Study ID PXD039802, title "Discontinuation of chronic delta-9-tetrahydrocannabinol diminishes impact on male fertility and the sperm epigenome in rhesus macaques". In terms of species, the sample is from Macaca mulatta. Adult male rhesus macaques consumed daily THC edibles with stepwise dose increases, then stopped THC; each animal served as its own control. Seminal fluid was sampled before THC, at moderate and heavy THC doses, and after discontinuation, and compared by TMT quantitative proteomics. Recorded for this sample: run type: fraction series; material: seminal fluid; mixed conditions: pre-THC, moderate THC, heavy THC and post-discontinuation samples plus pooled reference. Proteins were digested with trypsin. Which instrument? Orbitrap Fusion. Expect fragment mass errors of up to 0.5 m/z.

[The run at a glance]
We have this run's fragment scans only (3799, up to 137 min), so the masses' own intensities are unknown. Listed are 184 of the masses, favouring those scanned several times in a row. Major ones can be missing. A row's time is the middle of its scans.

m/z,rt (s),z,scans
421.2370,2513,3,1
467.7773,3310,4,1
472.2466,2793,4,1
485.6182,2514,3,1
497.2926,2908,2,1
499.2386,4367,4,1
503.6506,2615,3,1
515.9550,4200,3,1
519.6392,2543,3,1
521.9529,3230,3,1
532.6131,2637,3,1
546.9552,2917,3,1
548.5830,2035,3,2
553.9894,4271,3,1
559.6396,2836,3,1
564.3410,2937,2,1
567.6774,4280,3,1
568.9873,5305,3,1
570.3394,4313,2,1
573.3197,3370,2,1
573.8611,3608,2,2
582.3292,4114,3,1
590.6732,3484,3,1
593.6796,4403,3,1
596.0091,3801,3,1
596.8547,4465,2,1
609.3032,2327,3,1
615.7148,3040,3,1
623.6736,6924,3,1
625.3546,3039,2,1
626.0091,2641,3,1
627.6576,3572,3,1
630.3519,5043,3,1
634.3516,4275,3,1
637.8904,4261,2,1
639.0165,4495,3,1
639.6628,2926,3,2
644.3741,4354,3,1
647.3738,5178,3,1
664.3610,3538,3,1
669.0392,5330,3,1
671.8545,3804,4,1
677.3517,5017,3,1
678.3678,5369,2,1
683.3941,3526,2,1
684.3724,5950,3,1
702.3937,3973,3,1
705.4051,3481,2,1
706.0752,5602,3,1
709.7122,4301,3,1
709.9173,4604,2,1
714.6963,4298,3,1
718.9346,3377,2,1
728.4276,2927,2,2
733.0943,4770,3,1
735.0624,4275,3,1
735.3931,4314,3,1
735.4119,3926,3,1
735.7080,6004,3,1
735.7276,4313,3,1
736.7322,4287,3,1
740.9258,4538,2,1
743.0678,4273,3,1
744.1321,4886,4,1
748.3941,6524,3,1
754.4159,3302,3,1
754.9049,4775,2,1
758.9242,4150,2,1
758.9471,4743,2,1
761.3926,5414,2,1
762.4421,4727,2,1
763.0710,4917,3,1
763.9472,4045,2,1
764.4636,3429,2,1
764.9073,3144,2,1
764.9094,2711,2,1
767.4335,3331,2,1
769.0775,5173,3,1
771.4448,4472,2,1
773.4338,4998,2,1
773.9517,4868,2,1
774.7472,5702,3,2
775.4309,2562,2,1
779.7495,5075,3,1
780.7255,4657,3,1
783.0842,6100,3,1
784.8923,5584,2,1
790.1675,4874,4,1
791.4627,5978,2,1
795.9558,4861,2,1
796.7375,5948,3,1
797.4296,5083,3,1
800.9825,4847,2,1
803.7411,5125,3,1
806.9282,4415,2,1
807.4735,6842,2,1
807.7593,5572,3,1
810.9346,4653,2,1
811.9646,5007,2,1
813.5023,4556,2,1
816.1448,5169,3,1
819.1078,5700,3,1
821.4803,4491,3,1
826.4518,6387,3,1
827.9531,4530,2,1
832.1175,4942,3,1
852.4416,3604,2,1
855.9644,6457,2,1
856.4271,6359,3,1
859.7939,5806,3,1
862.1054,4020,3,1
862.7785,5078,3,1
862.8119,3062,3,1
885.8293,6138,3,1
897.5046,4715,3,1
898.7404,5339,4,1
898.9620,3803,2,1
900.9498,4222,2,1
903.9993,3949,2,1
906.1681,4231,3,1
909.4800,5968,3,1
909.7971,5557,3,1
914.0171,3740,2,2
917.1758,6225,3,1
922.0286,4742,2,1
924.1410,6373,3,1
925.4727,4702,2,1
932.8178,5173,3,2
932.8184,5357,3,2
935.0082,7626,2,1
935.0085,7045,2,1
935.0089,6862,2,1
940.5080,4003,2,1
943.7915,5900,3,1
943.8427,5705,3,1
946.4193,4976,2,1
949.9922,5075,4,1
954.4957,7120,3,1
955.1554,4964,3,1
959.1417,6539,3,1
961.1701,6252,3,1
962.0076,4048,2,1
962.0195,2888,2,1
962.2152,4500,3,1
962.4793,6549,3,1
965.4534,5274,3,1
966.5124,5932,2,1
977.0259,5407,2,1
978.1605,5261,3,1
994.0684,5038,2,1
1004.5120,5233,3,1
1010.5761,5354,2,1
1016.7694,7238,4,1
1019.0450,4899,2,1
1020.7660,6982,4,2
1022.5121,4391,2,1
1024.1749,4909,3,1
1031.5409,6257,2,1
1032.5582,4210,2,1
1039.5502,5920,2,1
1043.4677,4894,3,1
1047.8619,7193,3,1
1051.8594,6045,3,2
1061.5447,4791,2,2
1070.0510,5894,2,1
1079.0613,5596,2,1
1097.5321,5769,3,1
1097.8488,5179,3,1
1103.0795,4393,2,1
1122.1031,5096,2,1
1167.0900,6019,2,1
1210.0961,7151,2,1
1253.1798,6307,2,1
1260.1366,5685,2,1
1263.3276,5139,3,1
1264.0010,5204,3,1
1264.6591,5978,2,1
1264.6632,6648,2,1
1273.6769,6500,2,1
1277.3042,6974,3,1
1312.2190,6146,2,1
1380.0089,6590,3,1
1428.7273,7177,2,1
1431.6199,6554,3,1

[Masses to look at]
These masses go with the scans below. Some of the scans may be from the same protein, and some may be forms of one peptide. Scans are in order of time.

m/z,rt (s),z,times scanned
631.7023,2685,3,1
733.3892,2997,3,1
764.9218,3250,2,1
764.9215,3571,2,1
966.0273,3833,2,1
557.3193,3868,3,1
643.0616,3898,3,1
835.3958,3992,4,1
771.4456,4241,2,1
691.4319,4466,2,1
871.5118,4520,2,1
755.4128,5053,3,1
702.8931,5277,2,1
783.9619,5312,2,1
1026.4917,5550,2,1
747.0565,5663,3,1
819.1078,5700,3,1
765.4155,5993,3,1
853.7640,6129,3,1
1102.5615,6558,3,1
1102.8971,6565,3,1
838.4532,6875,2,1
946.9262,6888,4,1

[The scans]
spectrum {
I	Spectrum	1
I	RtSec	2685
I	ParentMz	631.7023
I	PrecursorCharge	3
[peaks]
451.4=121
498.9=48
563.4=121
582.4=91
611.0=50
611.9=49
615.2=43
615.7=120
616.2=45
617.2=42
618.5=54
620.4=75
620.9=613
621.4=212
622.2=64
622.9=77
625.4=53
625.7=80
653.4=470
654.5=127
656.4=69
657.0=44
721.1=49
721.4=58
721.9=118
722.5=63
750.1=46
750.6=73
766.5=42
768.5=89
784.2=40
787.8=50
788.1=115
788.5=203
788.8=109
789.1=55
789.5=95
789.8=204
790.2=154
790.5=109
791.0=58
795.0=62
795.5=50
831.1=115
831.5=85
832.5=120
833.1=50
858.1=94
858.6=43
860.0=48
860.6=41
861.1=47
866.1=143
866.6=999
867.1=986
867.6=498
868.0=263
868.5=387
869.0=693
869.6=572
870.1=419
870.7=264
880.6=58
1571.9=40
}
Identified fragments:
451.4  y1 +K[TMTpro]
582.4  y2 +M
653.4  y3 +A
768.5  y4 +D
766.5  y8^2+
498.9  b4^2+
563.4  b5^2+ +E
620.9  b6^2+ +D
721.9  b8^2+ +AM
625.7  prec-H2O^3+
654.5  y3 iso1
Proposed peptides: {"[TMTpro]-GTTK[TMTpro]EDAMK[TMTpro]": "90%"}

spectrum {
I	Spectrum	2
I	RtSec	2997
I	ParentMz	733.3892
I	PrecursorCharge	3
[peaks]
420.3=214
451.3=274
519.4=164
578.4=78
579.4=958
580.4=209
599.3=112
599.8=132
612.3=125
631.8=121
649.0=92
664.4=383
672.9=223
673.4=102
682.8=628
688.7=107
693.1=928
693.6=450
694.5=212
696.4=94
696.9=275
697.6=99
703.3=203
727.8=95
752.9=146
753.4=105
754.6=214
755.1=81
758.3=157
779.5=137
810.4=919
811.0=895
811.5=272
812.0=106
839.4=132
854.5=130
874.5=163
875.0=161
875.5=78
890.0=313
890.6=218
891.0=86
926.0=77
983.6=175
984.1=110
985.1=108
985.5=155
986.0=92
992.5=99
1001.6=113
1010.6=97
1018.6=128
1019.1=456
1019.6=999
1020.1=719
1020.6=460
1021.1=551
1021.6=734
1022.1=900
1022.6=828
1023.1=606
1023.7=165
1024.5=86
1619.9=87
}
Identified fragments:
451.3  y1 +K[TMTpro]
579.4  y3 +GA
854.5  y5 +C[Carbamidomethyl]D
1001.6  y6 +F
890.0  y10^2+
420.3  b1 +[TMTpro]-D
519.4  b4^2+ +K[TMTpro]GQ
599.8  b5^2+ +C[Carbamidomethyl]
672.9  b6^2+ +F
752.9  b7^2+ +C[Carbamidomethyl]
1619.9  b8 +D
810.4  b8^2+
874.5  b10^2+ +GA
1019.6  b4-H2O
580.4  y3 iso1
Proposed peptides: {"[TMTpro]-DK[TMTpro]GQC[Carbamidomethyl]FC[Carbamidomethyl]DGAK[TMTpro]": "99%"}

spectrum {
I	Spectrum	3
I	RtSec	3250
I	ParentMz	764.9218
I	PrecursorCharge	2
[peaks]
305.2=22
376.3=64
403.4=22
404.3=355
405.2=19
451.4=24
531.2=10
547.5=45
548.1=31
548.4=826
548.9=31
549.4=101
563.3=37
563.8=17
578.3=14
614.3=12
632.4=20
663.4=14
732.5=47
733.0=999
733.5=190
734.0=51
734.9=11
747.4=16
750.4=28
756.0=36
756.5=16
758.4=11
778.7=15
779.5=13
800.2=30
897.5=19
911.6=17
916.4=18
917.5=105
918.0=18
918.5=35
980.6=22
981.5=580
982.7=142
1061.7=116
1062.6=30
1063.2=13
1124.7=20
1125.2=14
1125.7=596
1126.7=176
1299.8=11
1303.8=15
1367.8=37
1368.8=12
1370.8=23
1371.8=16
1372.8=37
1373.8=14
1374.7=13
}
Identified fragments:
451.4  y1 +K[TMTpro]
548.4  y2 +P
663.4  y3 +D
750.4  y4 +S
1125.7  y7 +PMM[Oxidation]
563.3  y7^2+
404.3  b1 +[TMTpro]-V
632.4  b3 +PM
981.5  b6 +M[Oxidation]SD
732.5  y4-H2O
733.5  y4-NH3
376.3  a1
756.0  prec-H2O^2+
405.2  b1 iso1
982.7  b6 iso1
1126.7  y7 iso1
Proposed peptides: {"[TMTpro]-VPMM[Oxidation]SDPK[TMTpro]": "99%"}

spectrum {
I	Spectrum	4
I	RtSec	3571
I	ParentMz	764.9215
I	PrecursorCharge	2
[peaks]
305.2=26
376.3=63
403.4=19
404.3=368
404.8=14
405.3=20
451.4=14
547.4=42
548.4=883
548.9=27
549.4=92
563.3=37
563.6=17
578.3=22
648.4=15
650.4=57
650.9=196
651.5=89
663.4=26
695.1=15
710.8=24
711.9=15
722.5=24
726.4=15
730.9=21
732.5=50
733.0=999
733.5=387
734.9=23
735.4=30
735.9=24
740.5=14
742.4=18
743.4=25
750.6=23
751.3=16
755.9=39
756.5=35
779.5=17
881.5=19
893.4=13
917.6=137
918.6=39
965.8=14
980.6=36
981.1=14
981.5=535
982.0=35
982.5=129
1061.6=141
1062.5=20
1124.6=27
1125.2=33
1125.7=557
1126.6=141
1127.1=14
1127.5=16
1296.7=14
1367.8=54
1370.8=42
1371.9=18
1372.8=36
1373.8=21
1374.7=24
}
Same precursor as scan 3, but 5 min later. A modification may sit on another residue here, which would move the fragments between the two sites. The peaks in common include that scan's b1, b6, y1, y2, y3, y4, y7 and y7^2+.
Identified fragments:
451.4  y1 +K[TMTpro]
548.4  y2 +P
663.4  y3 +D
750.6  y4 +S
1125.7  y7 +PM[Oxidation]M
563.3  y7^2+
404.3  b1 +[TMTpro]-V
779.5  b4 +PM[Oxidation]M
981.5  b6 +SD
732.5  y4-H2O
733.5  y4-NH3
376.3  a1
755.9  prec-H2O^2+
1126.6  y7 iso1
Proposed peptides: {"[TMTpro]-VPM[Oxidation]MSDPK[TMTpro]": "98%"}

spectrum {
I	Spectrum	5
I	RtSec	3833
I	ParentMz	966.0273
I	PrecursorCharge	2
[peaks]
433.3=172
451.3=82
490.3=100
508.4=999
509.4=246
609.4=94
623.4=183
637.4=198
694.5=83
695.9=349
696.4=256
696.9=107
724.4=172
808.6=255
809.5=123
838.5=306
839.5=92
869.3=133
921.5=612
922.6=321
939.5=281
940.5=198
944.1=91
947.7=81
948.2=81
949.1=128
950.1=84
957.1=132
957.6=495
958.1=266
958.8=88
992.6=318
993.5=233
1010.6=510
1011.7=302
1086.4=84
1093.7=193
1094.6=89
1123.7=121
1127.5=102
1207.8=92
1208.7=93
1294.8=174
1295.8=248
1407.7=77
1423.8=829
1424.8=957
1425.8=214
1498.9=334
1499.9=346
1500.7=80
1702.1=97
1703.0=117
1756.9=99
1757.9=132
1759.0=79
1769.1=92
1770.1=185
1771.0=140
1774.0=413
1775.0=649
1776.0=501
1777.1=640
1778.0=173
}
Identified fragments:
451.3  y1 +K[TMTpro]
508.4  y2 +G
623.4  y3 +D
724.4  y4 +T
838.5  y5 +N
939.5  y6 +T
1010.6  y7 +A
1123.7  y8 +I
1294.8  y10 +GN
1498.9  y12 +GF
433.3  b1 +[TMTpro]-Q
490.3  b2 +G
637.4  b3 +F
694.5  b4 +G
808.6  b5 +N
921.5  b6 +I
992.6  b7 +A
1093.7  b8 +T
1207.8  b9 +N
1423.8  b11 +TD
1424.8  y11-NH3
609.4  a3
957.1  prec-H2O^2+
509.4  y2 iso1
809.5  b5 iso1
839.5  y5 iso1
922.6  b6 iso1
940.5  y6 iso1
1011.7  y7 iso1
1094.6  b8 iso1
1425.8  y11-NH3 iso1
1499.9  y12 iso1
Proposed peptides: {"[TMTpro]-QGFGNIATNTDGK[TMTpro]": "99%"}

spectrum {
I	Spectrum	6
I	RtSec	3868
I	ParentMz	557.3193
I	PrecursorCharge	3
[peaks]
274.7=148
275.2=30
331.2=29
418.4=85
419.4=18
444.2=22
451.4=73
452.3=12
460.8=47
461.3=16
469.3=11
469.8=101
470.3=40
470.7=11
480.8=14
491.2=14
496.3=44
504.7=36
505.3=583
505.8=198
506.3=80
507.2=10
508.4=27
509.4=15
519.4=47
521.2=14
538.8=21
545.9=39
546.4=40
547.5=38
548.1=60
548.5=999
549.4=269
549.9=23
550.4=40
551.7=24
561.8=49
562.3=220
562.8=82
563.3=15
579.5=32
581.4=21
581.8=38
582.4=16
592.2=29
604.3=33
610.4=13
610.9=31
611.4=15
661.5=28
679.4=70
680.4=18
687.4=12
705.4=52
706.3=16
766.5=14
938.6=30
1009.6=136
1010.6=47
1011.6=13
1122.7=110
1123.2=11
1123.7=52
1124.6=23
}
Identified fragments:
451.4  y1 +K[TMTpro]
548.5  y2 +P
274.7  y2^2+
418.4  b1 +[TMTpro]-I
519.4  b2 +T
679.4  b3 +C[Carbamidomethyl]
938.6  b6 +SGD
469.8  b6^2+
1009.6  b7 +A
505.3  b7^2+
1122.7  b8 +L
561.8  b8^2+
460.8  b6-H2O^2+
419.4  b1 iso1
452.3  y1 iso1
549.4  y2 iso1
680.4  b3 iso1
1010.6  b7 iso1
Proposed peptides: {"[TMTpro]-ITC[Carbamidomethyl]SGDALPK[TMTpro]": "99%"}

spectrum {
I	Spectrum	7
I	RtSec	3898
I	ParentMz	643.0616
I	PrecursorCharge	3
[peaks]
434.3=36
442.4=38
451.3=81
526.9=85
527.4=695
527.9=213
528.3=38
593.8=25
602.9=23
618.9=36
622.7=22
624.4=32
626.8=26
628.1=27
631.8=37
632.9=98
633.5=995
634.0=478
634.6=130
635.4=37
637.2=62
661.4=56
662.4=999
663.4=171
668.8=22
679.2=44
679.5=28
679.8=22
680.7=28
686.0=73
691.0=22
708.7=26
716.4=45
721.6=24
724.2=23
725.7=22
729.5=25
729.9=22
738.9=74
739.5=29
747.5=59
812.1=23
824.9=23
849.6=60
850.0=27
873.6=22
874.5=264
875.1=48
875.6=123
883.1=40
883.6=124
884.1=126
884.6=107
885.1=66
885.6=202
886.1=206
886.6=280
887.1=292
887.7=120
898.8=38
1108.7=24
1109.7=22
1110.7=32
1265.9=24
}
Identified fragments:
451.3  y1 +K[TMTpro]
883.6  y2 +K[TMTpro]
442.4  y2^2+
527.4  y4^2+ +GL
1265.9  y6 +PD
633.5  y6^2+
691.0  y7^2+ +D
747.5  y8^2+ +L
434.3  b1 +[TMTpro]-E
662.4  b3 +LD
874.5  b5 +PD
663.4  b3 iso1
Proposed peptides: {"[TMTpro]-ELDPDGLK[TMTpro]K[TMTpro]": "99%"}

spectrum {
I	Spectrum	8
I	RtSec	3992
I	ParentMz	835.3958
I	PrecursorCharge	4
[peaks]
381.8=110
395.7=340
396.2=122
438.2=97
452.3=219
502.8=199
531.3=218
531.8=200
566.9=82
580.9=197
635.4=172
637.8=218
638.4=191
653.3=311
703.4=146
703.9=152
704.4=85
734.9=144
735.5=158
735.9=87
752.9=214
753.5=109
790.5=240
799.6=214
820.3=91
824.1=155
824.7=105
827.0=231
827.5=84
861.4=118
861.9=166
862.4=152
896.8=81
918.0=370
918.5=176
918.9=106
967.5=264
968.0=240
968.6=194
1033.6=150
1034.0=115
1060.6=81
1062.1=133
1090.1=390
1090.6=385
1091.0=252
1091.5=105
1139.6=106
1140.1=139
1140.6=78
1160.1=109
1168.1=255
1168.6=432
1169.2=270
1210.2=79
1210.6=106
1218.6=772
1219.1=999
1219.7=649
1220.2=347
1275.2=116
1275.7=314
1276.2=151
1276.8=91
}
Identified fragments:
861.4  y14^2+
918.0  y15^2+ +L
967.5  y16^2+ +V
1090.1  y18^2+ +NM
1139.6  y19^2+ +V
1168.1  y20^2+ +G
1218.6  y21^2+ +T
1275.2  y22^2+ +I
653.3  b3 +[TMTpro]-C[Carbamidomethyl]ST
790.5  b4 +H
395.7  b4^2+
452.3  b5^2+ +I
502.8  b6^2+ +T
580.9  b8^2+ +GV
637.8  b9^2+ +N
703.4  b10^2+ +M
752.9  b11^2+ +V
635.4  b3-H2O
Proposed peptides: {"[TMTpro]-C[Carbamidomethyl]STHITGVNMVLNEC[Carbamidomethyl]QGGSC[Carbamidomethyl]IQRPC[Carbamidomethyl]R": "90%"}

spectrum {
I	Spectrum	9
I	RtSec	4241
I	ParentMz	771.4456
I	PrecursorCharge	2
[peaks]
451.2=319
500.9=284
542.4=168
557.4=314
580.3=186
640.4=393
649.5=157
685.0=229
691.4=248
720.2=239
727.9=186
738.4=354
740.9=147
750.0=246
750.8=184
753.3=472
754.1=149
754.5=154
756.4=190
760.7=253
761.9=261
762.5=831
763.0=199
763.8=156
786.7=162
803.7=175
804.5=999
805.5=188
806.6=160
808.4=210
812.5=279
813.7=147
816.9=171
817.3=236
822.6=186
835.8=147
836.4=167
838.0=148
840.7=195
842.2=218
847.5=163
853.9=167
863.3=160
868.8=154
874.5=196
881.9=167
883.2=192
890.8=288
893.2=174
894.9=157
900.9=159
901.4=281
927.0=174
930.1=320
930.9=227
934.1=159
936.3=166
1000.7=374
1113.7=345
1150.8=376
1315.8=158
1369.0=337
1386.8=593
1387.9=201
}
Identified fragments:
542.4  y5
738.4  y7 +PV
1150.8  y11
691.4  b4
804.5  b5 +L
901.4  b6 +P
1000.7  b7 +V
1113.7  b8 +I
1315.8  b10 +TT
1386.8  b11 +A
762.5  prec-H2O^2+
805.5  b5 iso1
1387.9  b11 iso1
Proposed peptides: {"[TMTpro]-SPTTLPVITTAH": "99%"}

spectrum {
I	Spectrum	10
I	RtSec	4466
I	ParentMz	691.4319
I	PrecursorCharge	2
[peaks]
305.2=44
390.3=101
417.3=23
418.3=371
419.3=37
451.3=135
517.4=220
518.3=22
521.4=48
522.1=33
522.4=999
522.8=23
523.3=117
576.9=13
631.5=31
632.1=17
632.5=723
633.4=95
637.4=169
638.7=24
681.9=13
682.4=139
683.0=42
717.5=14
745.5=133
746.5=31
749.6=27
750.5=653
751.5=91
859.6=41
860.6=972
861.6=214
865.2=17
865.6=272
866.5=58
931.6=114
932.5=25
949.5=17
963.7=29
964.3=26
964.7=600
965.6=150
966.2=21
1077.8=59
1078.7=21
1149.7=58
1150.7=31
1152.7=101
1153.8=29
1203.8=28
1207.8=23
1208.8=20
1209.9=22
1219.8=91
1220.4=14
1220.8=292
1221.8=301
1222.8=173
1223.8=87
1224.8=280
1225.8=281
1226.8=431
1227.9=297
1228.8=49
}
Identified fragments:
451.3  y1 +K[TMTpro]
522.4  y2 +A
637.4  y3 +D
750.5  y4 +L
865.6  y5 +D
964.7  y6 +V
418.3  b1 +[TMTpro]-I
517.4  b2 +V
632.5  b3 +D
745.5  b4 +L
860.6  b5 +D
931.6  b6 +A
390.3  a1
682.4  prec-H2O^2+
419.3  b1 iso1
518.3  b2 iso1
633.4  b3 iso1
746.5  b4 iso1
751.5  y4 iso1
861.6  b5 iso1
866.5  y5 iso1
932.5  b6 iso1
965.6  y6 iso1
Proposed peptides: {"[TMTpro]-IVDLDAK[TMTpro]": "99%"}

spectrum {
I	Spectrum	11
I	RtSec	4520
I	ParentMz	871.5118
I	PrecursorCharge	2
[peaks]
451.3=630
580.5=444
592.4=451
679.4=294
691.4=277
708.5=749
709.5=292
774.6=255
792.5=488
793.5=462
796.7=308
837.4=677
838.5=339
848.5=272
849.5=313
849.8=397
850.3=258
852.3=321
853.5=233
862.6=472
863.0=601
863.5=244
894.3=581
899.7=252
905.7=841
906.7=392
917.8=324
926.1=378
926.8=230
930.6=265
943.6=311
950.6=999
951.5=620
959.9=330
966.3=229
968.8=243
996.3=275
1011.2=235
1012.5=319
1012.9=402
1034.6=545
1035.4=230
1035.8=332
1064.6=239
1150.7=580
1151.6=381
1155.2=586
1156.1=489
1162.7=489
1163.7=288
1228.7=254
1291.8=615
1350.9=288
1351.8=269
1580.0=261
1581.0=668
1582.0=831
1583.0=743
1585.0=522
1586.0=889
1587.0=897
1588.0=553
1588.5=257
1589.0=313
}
Identified fragments:
580.5  y2 +EK[TMTpro]
708.5  y3 +Q
837.4  y4 +E
950.6  y5 +L
1150.7  y7 +SI
1350.9  y9 +SI
592.4  b3 +[TMTpro]-SSI
679.4  b4 +S
792.5  b5 +I
905.7  b6 +L
1034.6  b7 +E
1162.7  b8 +Q
1291.8  b9 +E
691.4  y3-NH3
774.6  b5-H2O
451.3  y1 or a2
862.6  prec-H2O^2+
709.5  y3 iso1
838.5  y4 iso1
906.7  b6 iso1
951.5  y5 iso1
1151.6  y7 iso1
1163.7  b8 iso1
1351.8  y9 iso1
Proposed peptides: {"[TMTpro]-SSISILEQEK[TMTpro]": "99%"}

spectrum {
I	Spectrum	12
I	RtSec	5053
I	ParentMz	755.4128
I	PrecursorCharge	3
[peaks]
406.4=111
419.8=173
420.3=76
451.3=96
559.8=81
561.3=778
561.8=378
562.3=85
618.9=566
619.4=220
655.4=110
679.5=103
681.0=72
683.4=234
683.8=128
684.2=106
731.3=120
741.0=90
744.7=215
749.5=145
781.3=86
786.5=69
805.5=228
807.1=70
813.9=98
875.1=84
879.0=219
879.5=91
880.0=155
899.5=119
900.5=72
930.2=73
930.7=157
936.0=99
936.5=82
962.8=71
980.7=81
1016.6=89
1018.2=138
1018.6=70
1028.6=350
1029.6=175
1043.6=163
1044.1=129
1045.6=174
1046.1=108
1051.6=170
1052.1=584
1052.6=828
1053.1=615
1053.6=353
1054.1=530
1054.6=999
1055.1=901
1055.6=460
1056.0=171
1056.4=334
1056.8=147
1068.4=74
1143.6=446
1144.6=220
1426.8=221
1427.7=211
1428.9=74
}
Identified fragments:
655.4  y5
899.5  y7 +ML
1028.6  y8 +E
1143.6  y9 +D
1426.8  y12 +PAD
930.2  y13^2+ +K[TMTpro]
406.4  b1 +[TMTpro]-T
420.3  b2^2+ +K[TMTpro]
561.3  b5^2+ +PAD
618.9  b6^2+ +D
683.4  b7^2+ +E
805.5  b9^2+ +ML
879.0  b10^2+ +F
1045.6  b13^2+ +IYG
900.5  y7 iso1
1029.6  y8 iso1
1144.6  y9 iso1
1427.7  y12 iso1
Proposed peptides: {"[TMTpro]-TK[TMTpro]PADDEMLFIYGR": "99%"}

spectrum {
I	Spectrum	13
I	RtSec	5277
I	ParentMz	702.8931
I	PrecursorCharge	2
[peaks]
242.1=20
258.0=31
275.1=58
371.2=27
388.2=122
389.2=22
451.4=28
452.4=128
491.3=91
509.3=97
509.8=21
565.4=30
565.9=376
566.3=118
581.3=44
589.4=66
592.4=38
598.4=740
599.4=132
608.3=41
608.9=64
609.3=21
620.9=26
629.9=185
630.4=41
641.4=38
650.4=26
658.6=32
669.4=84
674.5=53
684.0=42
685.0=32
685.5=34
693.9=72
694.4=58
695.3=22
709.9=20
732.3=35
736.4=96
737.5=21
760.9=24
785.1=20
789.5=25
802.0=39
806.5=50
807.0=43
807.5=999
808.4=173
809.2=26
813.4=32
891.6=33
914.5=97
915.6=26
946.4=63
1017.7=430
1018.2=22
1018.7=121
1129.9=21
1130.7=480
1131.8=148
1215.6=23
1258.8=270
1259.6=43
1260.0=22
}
Identified fragments: no ion series assigned
Proposed peptides: none found

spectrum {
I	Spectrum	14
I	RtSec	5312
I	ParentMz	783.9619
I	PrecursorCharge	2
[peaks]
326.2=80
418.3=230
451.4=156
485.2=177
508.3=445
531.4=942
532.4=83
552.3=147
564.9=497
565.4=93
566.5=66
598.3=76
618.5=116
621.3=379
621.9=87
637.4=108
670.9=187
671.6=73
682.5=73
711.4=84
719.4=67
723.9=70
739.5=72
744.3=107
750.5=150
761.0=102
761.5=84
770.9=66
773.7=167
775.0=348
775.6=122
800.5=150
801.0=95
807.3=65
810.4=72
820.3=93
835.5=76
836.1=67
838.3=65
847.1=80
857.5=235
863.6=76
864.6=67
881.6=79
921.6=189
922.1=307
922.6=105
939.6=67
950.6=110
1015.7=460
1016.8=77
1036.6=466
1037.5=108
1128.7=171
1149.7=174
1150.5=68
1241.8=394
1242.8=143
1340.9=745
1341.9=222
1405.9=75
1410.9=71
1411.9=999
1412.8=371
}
Identified fragments:
326.2  y3 +VAH
552.3  y5 +LL
939.6  y9
1036.6  y10 +P
1149.7  y11 +L
418.3  b1 +[TMTpro]-L
531.4  b2 +L
1015.7  b7
1128.7  b8 +L
1241.8  b9 +L
1340.9  b10 +V
1411.9  b11 +A
921.6  y9-H2O
775.0  prec-H2O^2+
532.4  b2 iso1
1016.8  b7 iso1
1037.5  y10 iso1
1150.5  y11 iso1
1242.8  b9 iso1
1341.9  b10 iso1
1412.8  b11 iso1
Proposed peptides: {"[TMTpro]-LLPGQSDLLVAH": "99%"}

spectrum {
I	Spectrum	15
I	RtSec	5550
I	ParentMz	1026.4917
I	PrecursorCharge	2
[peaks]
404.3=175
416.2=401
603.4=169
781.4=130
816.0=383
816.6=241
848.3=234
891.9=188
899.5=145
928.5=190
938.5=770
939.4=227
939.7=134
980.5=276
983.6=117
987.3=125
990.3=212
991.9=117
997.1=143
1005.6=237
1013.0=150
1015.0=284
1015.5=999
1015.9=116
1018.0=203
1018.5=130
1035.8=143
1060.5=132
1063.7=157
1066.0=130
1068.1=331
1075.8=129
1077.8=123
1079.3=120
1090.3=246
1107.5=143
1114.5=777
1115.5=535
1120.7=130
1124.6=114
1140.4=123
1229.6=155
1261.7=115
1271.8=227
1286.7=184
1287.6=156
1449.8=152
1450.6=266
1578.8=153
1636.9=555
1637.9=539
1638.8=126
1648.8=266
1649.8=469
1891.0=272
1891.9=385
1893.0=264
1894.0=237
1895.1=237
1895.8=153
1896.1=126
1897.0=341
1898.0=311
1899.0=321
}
Identified fragments:
416.2  y4
781.4  y7 +SYD
928.5  y8 +F
1114.5  y9 +W
1229.6  y10 +D
1286.7  y11 +G
1449.8  y12 +Y
1648.8  y14 +AQ
404.3  b1 +[TMTpro]-V
603.4  b3 +AQ
938.5  b6 +YGD
1124.6  b7 +W
1271.8  b8 +F
1636.9  b11 +SYD
816.0  y14-H2O^2+
939.4  b6 iso1
1115.5  y9 iso1
1287.6  y11 iso1
1637.9  b11 iso1
Proposed peptides: {"[TMTpro]-VAQYGDWFSYDGSPR": "99%"}

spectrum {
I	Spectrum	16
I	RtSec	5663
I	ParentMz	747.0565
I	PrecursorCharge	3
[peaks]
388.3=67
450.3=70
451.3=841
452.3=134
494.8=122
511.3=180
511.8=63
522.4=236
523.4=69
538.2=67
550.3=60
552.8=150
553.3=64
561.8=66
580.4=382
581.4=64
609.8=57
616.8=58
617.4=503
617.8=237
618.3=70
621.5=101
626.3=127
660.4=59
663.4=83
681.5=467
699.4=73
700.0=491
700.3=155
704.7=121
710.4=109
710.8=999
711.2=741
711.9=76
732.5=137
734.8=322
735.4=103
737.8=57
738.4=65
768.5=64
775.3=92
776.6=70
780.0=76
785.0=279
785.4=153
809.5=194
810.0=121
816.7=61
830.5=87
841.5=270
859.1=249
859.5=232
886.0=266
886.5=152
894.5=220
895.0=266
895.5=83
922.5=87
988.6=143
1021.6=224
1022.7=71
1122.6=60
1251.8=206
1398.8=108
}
Identified fragments:
451.3  y1 +K[TMTpro]
580.4  y2 +E
681.5  y3 +T
841.5  y4 +C[Carbamidomethyl]
988.6  y5 +F
494.8  y5^2+
609.8  y7^2+ +TE
660.4  b3 +[TMTpro]-QNL
388.3  b4^2+ +D
922.5  b5 +F
1021.6  b6 +V
511.3  b6^2+
1122.6  b7 +T
561.8  b7^2+
1251.8  b8 +E
626.3  b8^2+
1398.8  b9 +F
700.0  b9^2+
780.0  b10^2+ +C[Carbamidomethyl]
830.5  b11^2+ +T
663.4  y3-H2O
550.3  y6-H2O^2+
617.4  b8-H2O^2+
886.0  b12-H2O^2+
894.5  a5
895.0  b12^2+ or y12-H2O^2+
452.3  y1 iso1
581.4  y2 iso1
1022.7  b6 iso1
Proposed peptides: {"[TMTpro]-QNLDFVTEFC[Carbamidomethyl]TEK[TMTpro]": "99%"}

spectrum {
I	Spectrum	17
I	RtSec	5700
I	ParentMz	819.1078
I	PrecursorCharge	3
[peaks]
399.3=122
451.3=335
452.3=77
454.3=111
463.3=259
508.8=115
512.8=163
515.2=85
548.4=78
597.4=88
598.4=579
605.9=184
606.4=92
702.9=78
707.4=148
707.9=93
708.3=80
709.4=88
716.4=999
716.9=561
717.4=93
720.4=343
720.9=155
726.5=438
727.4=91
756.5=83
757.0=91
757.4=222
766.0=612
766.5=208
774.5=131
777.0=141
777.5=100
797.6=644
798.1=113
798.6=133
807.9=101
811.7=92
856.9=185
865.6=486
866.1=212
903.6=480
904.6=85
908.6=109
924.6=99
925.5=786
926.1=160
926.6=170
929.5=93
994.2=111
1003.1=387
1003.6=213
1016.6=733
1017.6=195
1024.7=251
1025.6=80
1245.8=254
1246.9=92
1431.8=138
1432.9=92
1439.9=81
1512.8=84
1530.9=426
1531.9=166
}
Identified fragments:
451.3  y1 +K[TMTpro]
598.4  y2 +M[Oxidation]
726.5  y3 +Q
797.6  y4 +A
399.3  y4^2+
925.5  y5 +Q
1024.7  y6 +V
605.9  y7^2+ +W
1439.9  y9 +NN[Deamidated]
720.4  y9^2+
777.0  y10^2+ +I
774.5  b4
903.6  b5 +E
1016.6  b6 +I
1245.8  b8 +NN[Deamidated]
1431.8  b9 +W
716.4  b9^2+
1530.9  b10 +V
766.0  b10^2+
865.6  b12^2+ +QA
929.5  b13^2+ +Q
1003.1  b14^2+ +M[Oxidation]
709.4  y3-NH3
908.6  y5-NH3
707.4  b9-H2O^2+
1512.8  b10-H2O
757.0  b10-H2O^2+
994.2  b14-H2O^2+
452.3  y1 iso1
727.4  y3 iso1
904.6  b5 iso1
1017.6  b6 iso1
1025.6  y6 iso1
1246.9  b8 iso1
1432.9  b9 iso1
1531.9  b10 iso1
Proposed peptides: {"[TMTpro]-LDLQEINN[Deamidated]WVQAQM[Oxidation]K[TMTpro]": "55%", "[TMTpro]-LDLQEIN[Deamidated]NWVQAQM[Oxidation]K[TMTpro]": "40%"}

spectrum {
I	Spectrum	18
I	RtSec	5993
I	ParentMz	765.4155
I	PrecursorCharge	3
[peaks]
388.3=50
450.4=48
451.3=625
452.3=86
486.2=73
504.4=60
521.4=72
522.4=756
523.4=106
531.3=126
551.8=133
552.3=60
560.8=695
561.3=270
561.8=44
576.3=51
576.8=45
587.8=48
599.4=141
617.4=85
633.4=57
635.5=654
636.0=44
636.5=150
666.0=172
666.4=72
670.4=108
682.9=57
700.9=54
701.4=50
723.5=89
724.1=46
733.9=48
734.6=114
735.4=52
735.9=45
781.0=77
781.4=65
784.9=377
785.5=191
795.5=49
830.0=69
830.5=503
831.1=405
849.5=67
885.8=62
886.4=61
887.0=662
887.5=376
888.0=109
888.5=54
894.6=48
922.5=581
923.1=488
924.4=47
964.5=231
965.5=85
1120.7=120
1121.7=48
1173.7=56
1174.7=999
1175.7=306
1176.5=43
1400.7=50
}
Identified fragments:
451.3  y1 +K[TMTpro]
522.4  y2 +A
635.5  y3 +I
734.6  y4 +V
894.6  y5 +C[Carbamidomethyl]
1120.7  y7 +PE
560.8  y7^2+
617.4  y8^2+ +L
666.0  y9^2+ +P
723.5  y10^2+ +D
576.3  b3 +[TMTpro]-GVD
849.5  b5 +WS
964.5  b6 +D
531.3  b7^2+ +P
1174.7  b8 +L
587.8  b8^2+
1400.7  b10 +PE
700.9  b10^2+
781.0  b11^2+ +C[Carbamidomethyl]
830.5  b12^2+ +V
887.0  b13^2+ +I
922.5  b14^2+ +A
504.4  y2-H2O
551.8  y7-H2O^2+
452.3  y1 iso1
523.4  y2 iso1
735.4  y4 iso1
965.5  b6 iso1
1121.7  y7 iso1
1175.7  b8 iso1
Proposed peptides: {"[TMTpro]-GVDWSDPLPEC[Carbamidomethyl]VIAK[TMTpro]": "99%"}

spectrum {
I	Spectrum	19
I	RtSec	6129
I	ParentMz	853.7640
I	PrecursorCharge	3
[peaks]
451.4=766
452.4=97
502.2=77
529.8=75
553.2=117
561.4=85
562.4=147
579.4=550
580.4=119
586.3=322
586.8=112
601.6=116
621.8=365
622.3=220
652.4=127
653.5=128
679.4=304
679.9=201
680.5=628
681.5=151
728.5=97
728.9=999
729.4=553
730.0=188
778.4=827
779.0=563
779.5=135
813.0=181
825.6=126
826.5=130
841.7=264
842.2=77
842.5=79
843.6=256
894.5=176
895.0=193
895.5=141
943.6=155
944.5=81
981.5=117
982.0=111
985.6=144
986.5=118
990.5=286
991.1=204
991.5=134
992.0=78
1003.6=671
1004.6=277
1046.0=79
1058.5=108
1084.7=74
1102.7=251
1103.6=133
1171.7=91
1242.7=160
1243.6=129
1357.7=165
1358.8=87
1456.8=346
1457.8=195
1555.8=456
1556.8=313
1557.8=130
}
Identified fragments: no ion series assigned
Proposed peptides: no peptide assigned

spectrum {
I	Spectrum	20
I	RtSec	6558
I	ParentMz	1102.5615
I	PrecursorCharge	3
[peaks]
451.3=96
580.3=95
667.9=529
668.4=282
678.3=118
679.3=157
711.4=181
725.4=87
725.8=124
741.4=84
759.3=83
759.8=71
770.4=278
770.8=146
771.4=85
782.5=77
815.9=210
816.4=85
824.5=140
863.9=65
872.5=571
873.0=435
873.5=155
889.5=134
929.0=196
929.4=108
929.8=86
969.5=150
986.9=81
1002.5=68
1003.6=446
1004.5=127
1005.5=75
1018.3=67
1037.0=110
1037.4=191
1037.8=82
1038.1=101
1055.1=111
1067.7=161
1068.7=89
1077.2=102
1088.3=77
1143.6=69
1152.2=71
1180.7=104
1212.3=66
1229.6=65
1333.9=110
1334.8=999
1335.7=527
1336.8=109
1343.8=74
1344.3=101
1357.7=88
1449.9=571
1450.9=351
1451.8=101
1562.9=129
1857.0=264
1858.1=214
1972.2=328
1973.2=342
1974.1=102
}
Identified fragments:
451.3  y1 +K[TMTpro]
580.3  y2 +E
711.4  y3 +M
824.5  y4 +I
1067.7  y6 +NE
1180.7  y7 +L
1334.8  y9 +PG
667.9  y9^2+
1449.9  y10 +D
725.4  y10^2+
1562.9  y11 +L
1152.2  y17^2+
678.3  b3 +[TMTpro]-VC[Carbamidomethyl]N
889.5  b5 +PN
1003.6  b6 +N
1357.7  b9 +PQE
815.9  b11^2+ +C[Carbamidomethyl]L
872.5  b12^2+ +L
1857.0  b13 +L
929.0  b13^2+
1972.2  b14 +D
986.9  b14^2+
1004.5  b6 iso1
1068.7  y6 iso1
1335.7  y9 iso1
1450.9  y10 iso1
1858.1  b13 iso1
1973.2  b14 iso1
Proposed peptides: {"[TMTpro]-VC[Carbamidomethyl]NPNNPQEC[Carbamidomethyl]LLLDPGLNEIMEK[TMTpro]": "99%"}

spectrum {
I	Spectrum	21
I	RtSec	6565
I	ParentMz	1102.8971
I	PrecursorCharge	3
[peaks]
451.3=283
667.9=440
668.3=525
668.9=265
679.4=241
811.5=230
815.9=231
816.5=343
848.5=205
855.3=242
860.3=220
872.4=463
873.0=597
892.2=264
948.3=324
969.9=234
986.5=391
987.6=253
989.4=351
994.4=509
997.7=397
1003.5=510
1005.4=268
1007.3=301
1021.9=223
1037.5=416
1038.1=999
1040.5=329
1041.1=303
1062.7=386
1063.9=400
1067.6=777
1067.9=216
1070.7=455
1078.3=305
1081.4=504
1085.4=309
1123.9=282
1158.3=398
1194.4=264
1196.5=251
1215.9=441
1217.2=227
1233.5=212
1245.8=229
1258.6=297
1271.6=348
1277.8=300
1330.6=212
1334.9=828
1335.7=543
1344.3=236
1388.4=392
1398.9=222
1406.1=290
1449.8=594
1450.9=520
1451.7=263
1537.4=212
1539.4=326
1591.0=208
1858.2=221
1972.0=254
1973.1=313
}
Identified fragments:
451.3  y1 +K[TMTpro]
1067.6  y6
1334.9  y9 +PGL
667.9  y9^2+
1449.8  y10 +D
1003.5  b6
679.4  b9^2+ +PQE
815.9  b11^2+ +C[Carbamidomethyl]L
872.4  b12^2+ +L
1972.0  b14 +LD
986.5  b14^2+
1063.9  b16^2+ +PG
1335.7  y9 iso1
1450.9  y10 iso1
1973.1  b14 iso1
Proposed peptides: {"[TMTpro]-VC[Carbamidomethyl]NPNNPQEC[Carbamidomethyl]LLLDPGLNEIMEK[TMTpro] selected as M+1": "85%"}

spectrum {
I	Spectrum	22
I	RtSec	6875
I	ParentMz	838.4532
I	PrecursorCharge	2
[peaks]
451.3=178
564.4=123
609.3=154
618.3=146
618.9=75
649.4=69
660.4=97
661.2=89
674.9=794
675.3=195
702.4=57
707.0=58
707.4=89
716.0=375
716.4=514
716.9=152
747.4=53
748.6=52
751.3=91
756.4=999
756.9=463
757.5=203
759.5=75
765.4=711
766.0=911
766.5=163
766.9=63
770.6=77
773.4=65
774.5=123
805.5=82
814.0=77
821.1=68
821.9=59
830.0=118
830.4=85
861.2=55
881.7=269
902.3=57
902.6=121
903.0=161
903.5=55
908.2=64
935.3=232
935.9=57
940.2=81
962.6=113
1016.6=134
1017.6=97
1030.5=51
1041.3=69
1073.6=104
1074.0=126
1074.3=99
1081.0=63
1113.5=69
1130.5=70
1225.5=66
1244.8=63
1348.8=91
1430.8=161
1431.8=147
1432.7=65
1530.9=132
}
Identified fragments:
660.4  y5
773.4  y6 +I
902.6  y7 +E
1030.5  y8 +Q
774.5  b4
903.5  b5 +E
1016.6  b6 +I
1130.5  b7 +N
1244.8  b8 +N
1430.8  b9 +W
618.3  a3
756.4  b4-H2O or y6-NH3
830.4  prec-NH3^2+
1017.6  b6 iso1
1431.8  b9 iso1
Proposed peptides: {"[TMTpro]-LDLQEINNWVQ": "99%"}

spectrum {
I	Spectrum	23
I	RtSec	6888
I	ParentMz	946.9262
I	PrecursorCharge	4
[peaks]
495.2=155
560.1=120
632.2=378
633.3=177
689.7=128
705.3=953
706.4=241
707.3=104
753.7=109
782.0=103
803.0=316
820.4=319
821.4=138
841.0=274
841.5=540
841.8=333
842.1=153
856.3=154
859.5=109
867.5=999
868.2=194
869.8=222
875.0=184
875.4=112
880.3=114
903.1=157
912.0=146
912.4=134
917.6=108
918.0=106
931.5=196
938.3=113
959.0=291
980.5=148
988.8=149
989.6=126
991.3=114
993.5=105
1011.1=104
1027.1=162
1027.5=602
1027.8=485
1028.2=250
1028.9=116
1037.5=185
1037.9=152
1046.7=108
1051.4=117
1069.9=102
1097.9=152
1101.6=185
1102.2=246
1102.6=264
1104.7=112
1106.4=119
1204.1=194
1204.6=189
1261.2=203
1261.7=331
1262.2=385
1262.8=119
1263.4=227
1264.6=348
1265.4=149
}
Identified fragments:
495.2  y3 +C[Carbamidomethyl]C[Carbamidomethyl]R
705.3  y5 +PL
820.4  y6 +D
1051.4  y8 +C[Carbamidomethyl]A
632.2  y10^2+ +PD
856.3  y14^2+
993.5  b6
980.5  b13^2+
1101.6  b15^2+ +LE
803.0  b17^3+ +GM[Oxidation]
1261.2  b18^2+ +D
1027.5  b23^3+
1028.2  b14-H2O^2+
841.5  b11^2+ or b18^3+
1204.1  b17^2+ or b27^3+
706.4  y5 iso1
821.4  y6 iso1
Proposed peptides: {"[TMTpro]-VLFLTDLHWDHDYLEGM[Oxidation]DPDC[Carbamidomethyl]ADPLC[Carbamidomethyl]C[Carbamidomethyl]R selected as M+1": "90%"}

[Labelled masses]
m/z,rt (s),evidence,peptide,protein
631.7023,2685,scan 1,[TMTpro]-GTTK[TMTpro]EDAMK[TMTpro],DBI
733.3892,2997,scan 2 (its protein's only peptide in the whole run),[TMTpro]-DK[TMTpro]GQC[Carbamidomethyl]FC[Carbamidomethyl]DGAK[TMTpro],COL4A3 (rests on one peptide)
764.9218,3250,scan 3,[TMTpro]-VPMM[Oxidation]SDPK[TMTpro],SERPINF1
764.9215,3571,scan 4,[TMTpro]-VPM[Oxidation]MSDPK[TMTpro],SERPINF1
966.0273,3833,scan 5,[TMTpro]-QGFGNIATNTDGK[TMTpro],FGB
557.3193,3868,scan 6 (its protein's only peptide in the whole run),[TMTpro]-ITC[Carbamidomethyl]SGDALPK[TMTpro],Ig-like domain-containing protein (G8F1L3) (rests on one peptide)
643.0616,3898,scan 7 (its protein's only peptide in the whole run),[TMTpro]-ELDPDGLK[TMTpro]K[TMTpro],Endoplasmic reticulum lectin (G7N7H1) (rests on one peptide)
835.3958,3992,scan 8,[TMTpro]-C[Carbamidomethyl]STHITGVNMVLNEC[Carbamidomethyl]QGGSC[Carbamidomethyl]IQRPC[Carbamidomethyl]R,VWFA domain-containing protein (F6Q2F7)
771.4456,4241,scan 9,[TMTpro]-SPTTLPVITTAH,VWFA domain-containing protein (F6Q2F7)
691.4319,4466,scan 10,[TMTpro]-IVDLDAK[TMTpro],VWFA domain-containing protein (F6Q2F7)
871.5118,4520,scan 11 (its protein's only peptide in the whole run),[TMTpro]-SSISILEQEK[TMTpro],IDUA (rests on one peptide)
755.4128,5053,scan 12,[TMTpro]-TK[TMTpro]PADDEMLFIYGR,DBI
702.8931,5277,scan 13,unlabelled,-
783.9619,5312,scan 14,[TMTpro]-LLPGQSDLLVAH,PLBD2
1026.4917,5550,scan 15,[TMTpro]-VAQYGDWFSYDGSPR,PLBD2
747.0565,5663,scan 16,[TMTpro]-QNLDFVTEFC[Carbamidomethyl]TEK[TMTpro],VWFA domain-containing protein (F6Q2F7)
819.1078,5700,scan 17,[TMTpro]-LDLQEINN[Deamidated]WVQAQM[Oxidation]K[TMTpro] (site uncertain),SERPINF1
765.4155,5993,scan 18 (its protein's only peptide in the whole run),[TMTpro]-GVDWSDPLPEC[Carbamidomethyl]VIAK[TMTpro],C4BPA (rests on one peptide)
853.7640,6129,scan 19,unlabelled,-
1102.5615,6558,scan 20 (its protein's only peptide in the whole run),[TMTpro]-VC[Carbamidomethyl]NPNNPQEC[Carbamidomethyl]LLLDPGLNEIMEK[TMTpro],ACE2 (rests on one peptide)
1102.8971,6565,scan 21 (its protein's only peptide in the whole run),[TMTpro]-VC[Carbamidomethyl]NPNNPQEC[Carbamidomethyl]LLLDPGLNEIMEK[TMTpro] selected as M+1,ACE2 (rests on one peptide)
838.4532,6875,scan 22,[TMTpro]-LDLQEINNWVQ,SERPINF1
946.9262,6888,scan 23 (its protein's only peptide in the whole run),[TMTpro]-VLFLTDLHWDHDYLEGM[Oxidation]DPDC[Carbamidomethyl]ADPLC[Carbamidomethyl]C[Carbamidomethyl]R selected as M+1,SMPD1 (rests on one peptide)

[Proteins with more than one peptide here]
- Scans 1 and 12: 2 peptides of Acyl-CoA-binding protein (DBI, A0A1D5QGH2). These scans cover residues 78-91 and 124-132 of its 147 residues.
- Scans 3, 4, 17 and 22: 3 peptides of Serpin family F member 1 (SERPINF1, F6ZGR2). These scans cover residues 175-189 and 241-248 of its 418 residues.
- Scans 8, 9, 10 and 16: 4 peptides of VWFA domain-containing protein (LOC715292, F6Q2F7). These scans cover residues 228-253, 283-295, 634-645 and 804-810 of its 944 residues.
- Scans 14 and 15: 2 peptides of Phospholipase B-like (PLBD2, A0A5F7ZMA3). These scans cover residues 250-261 and 444-458 of its 653 residues.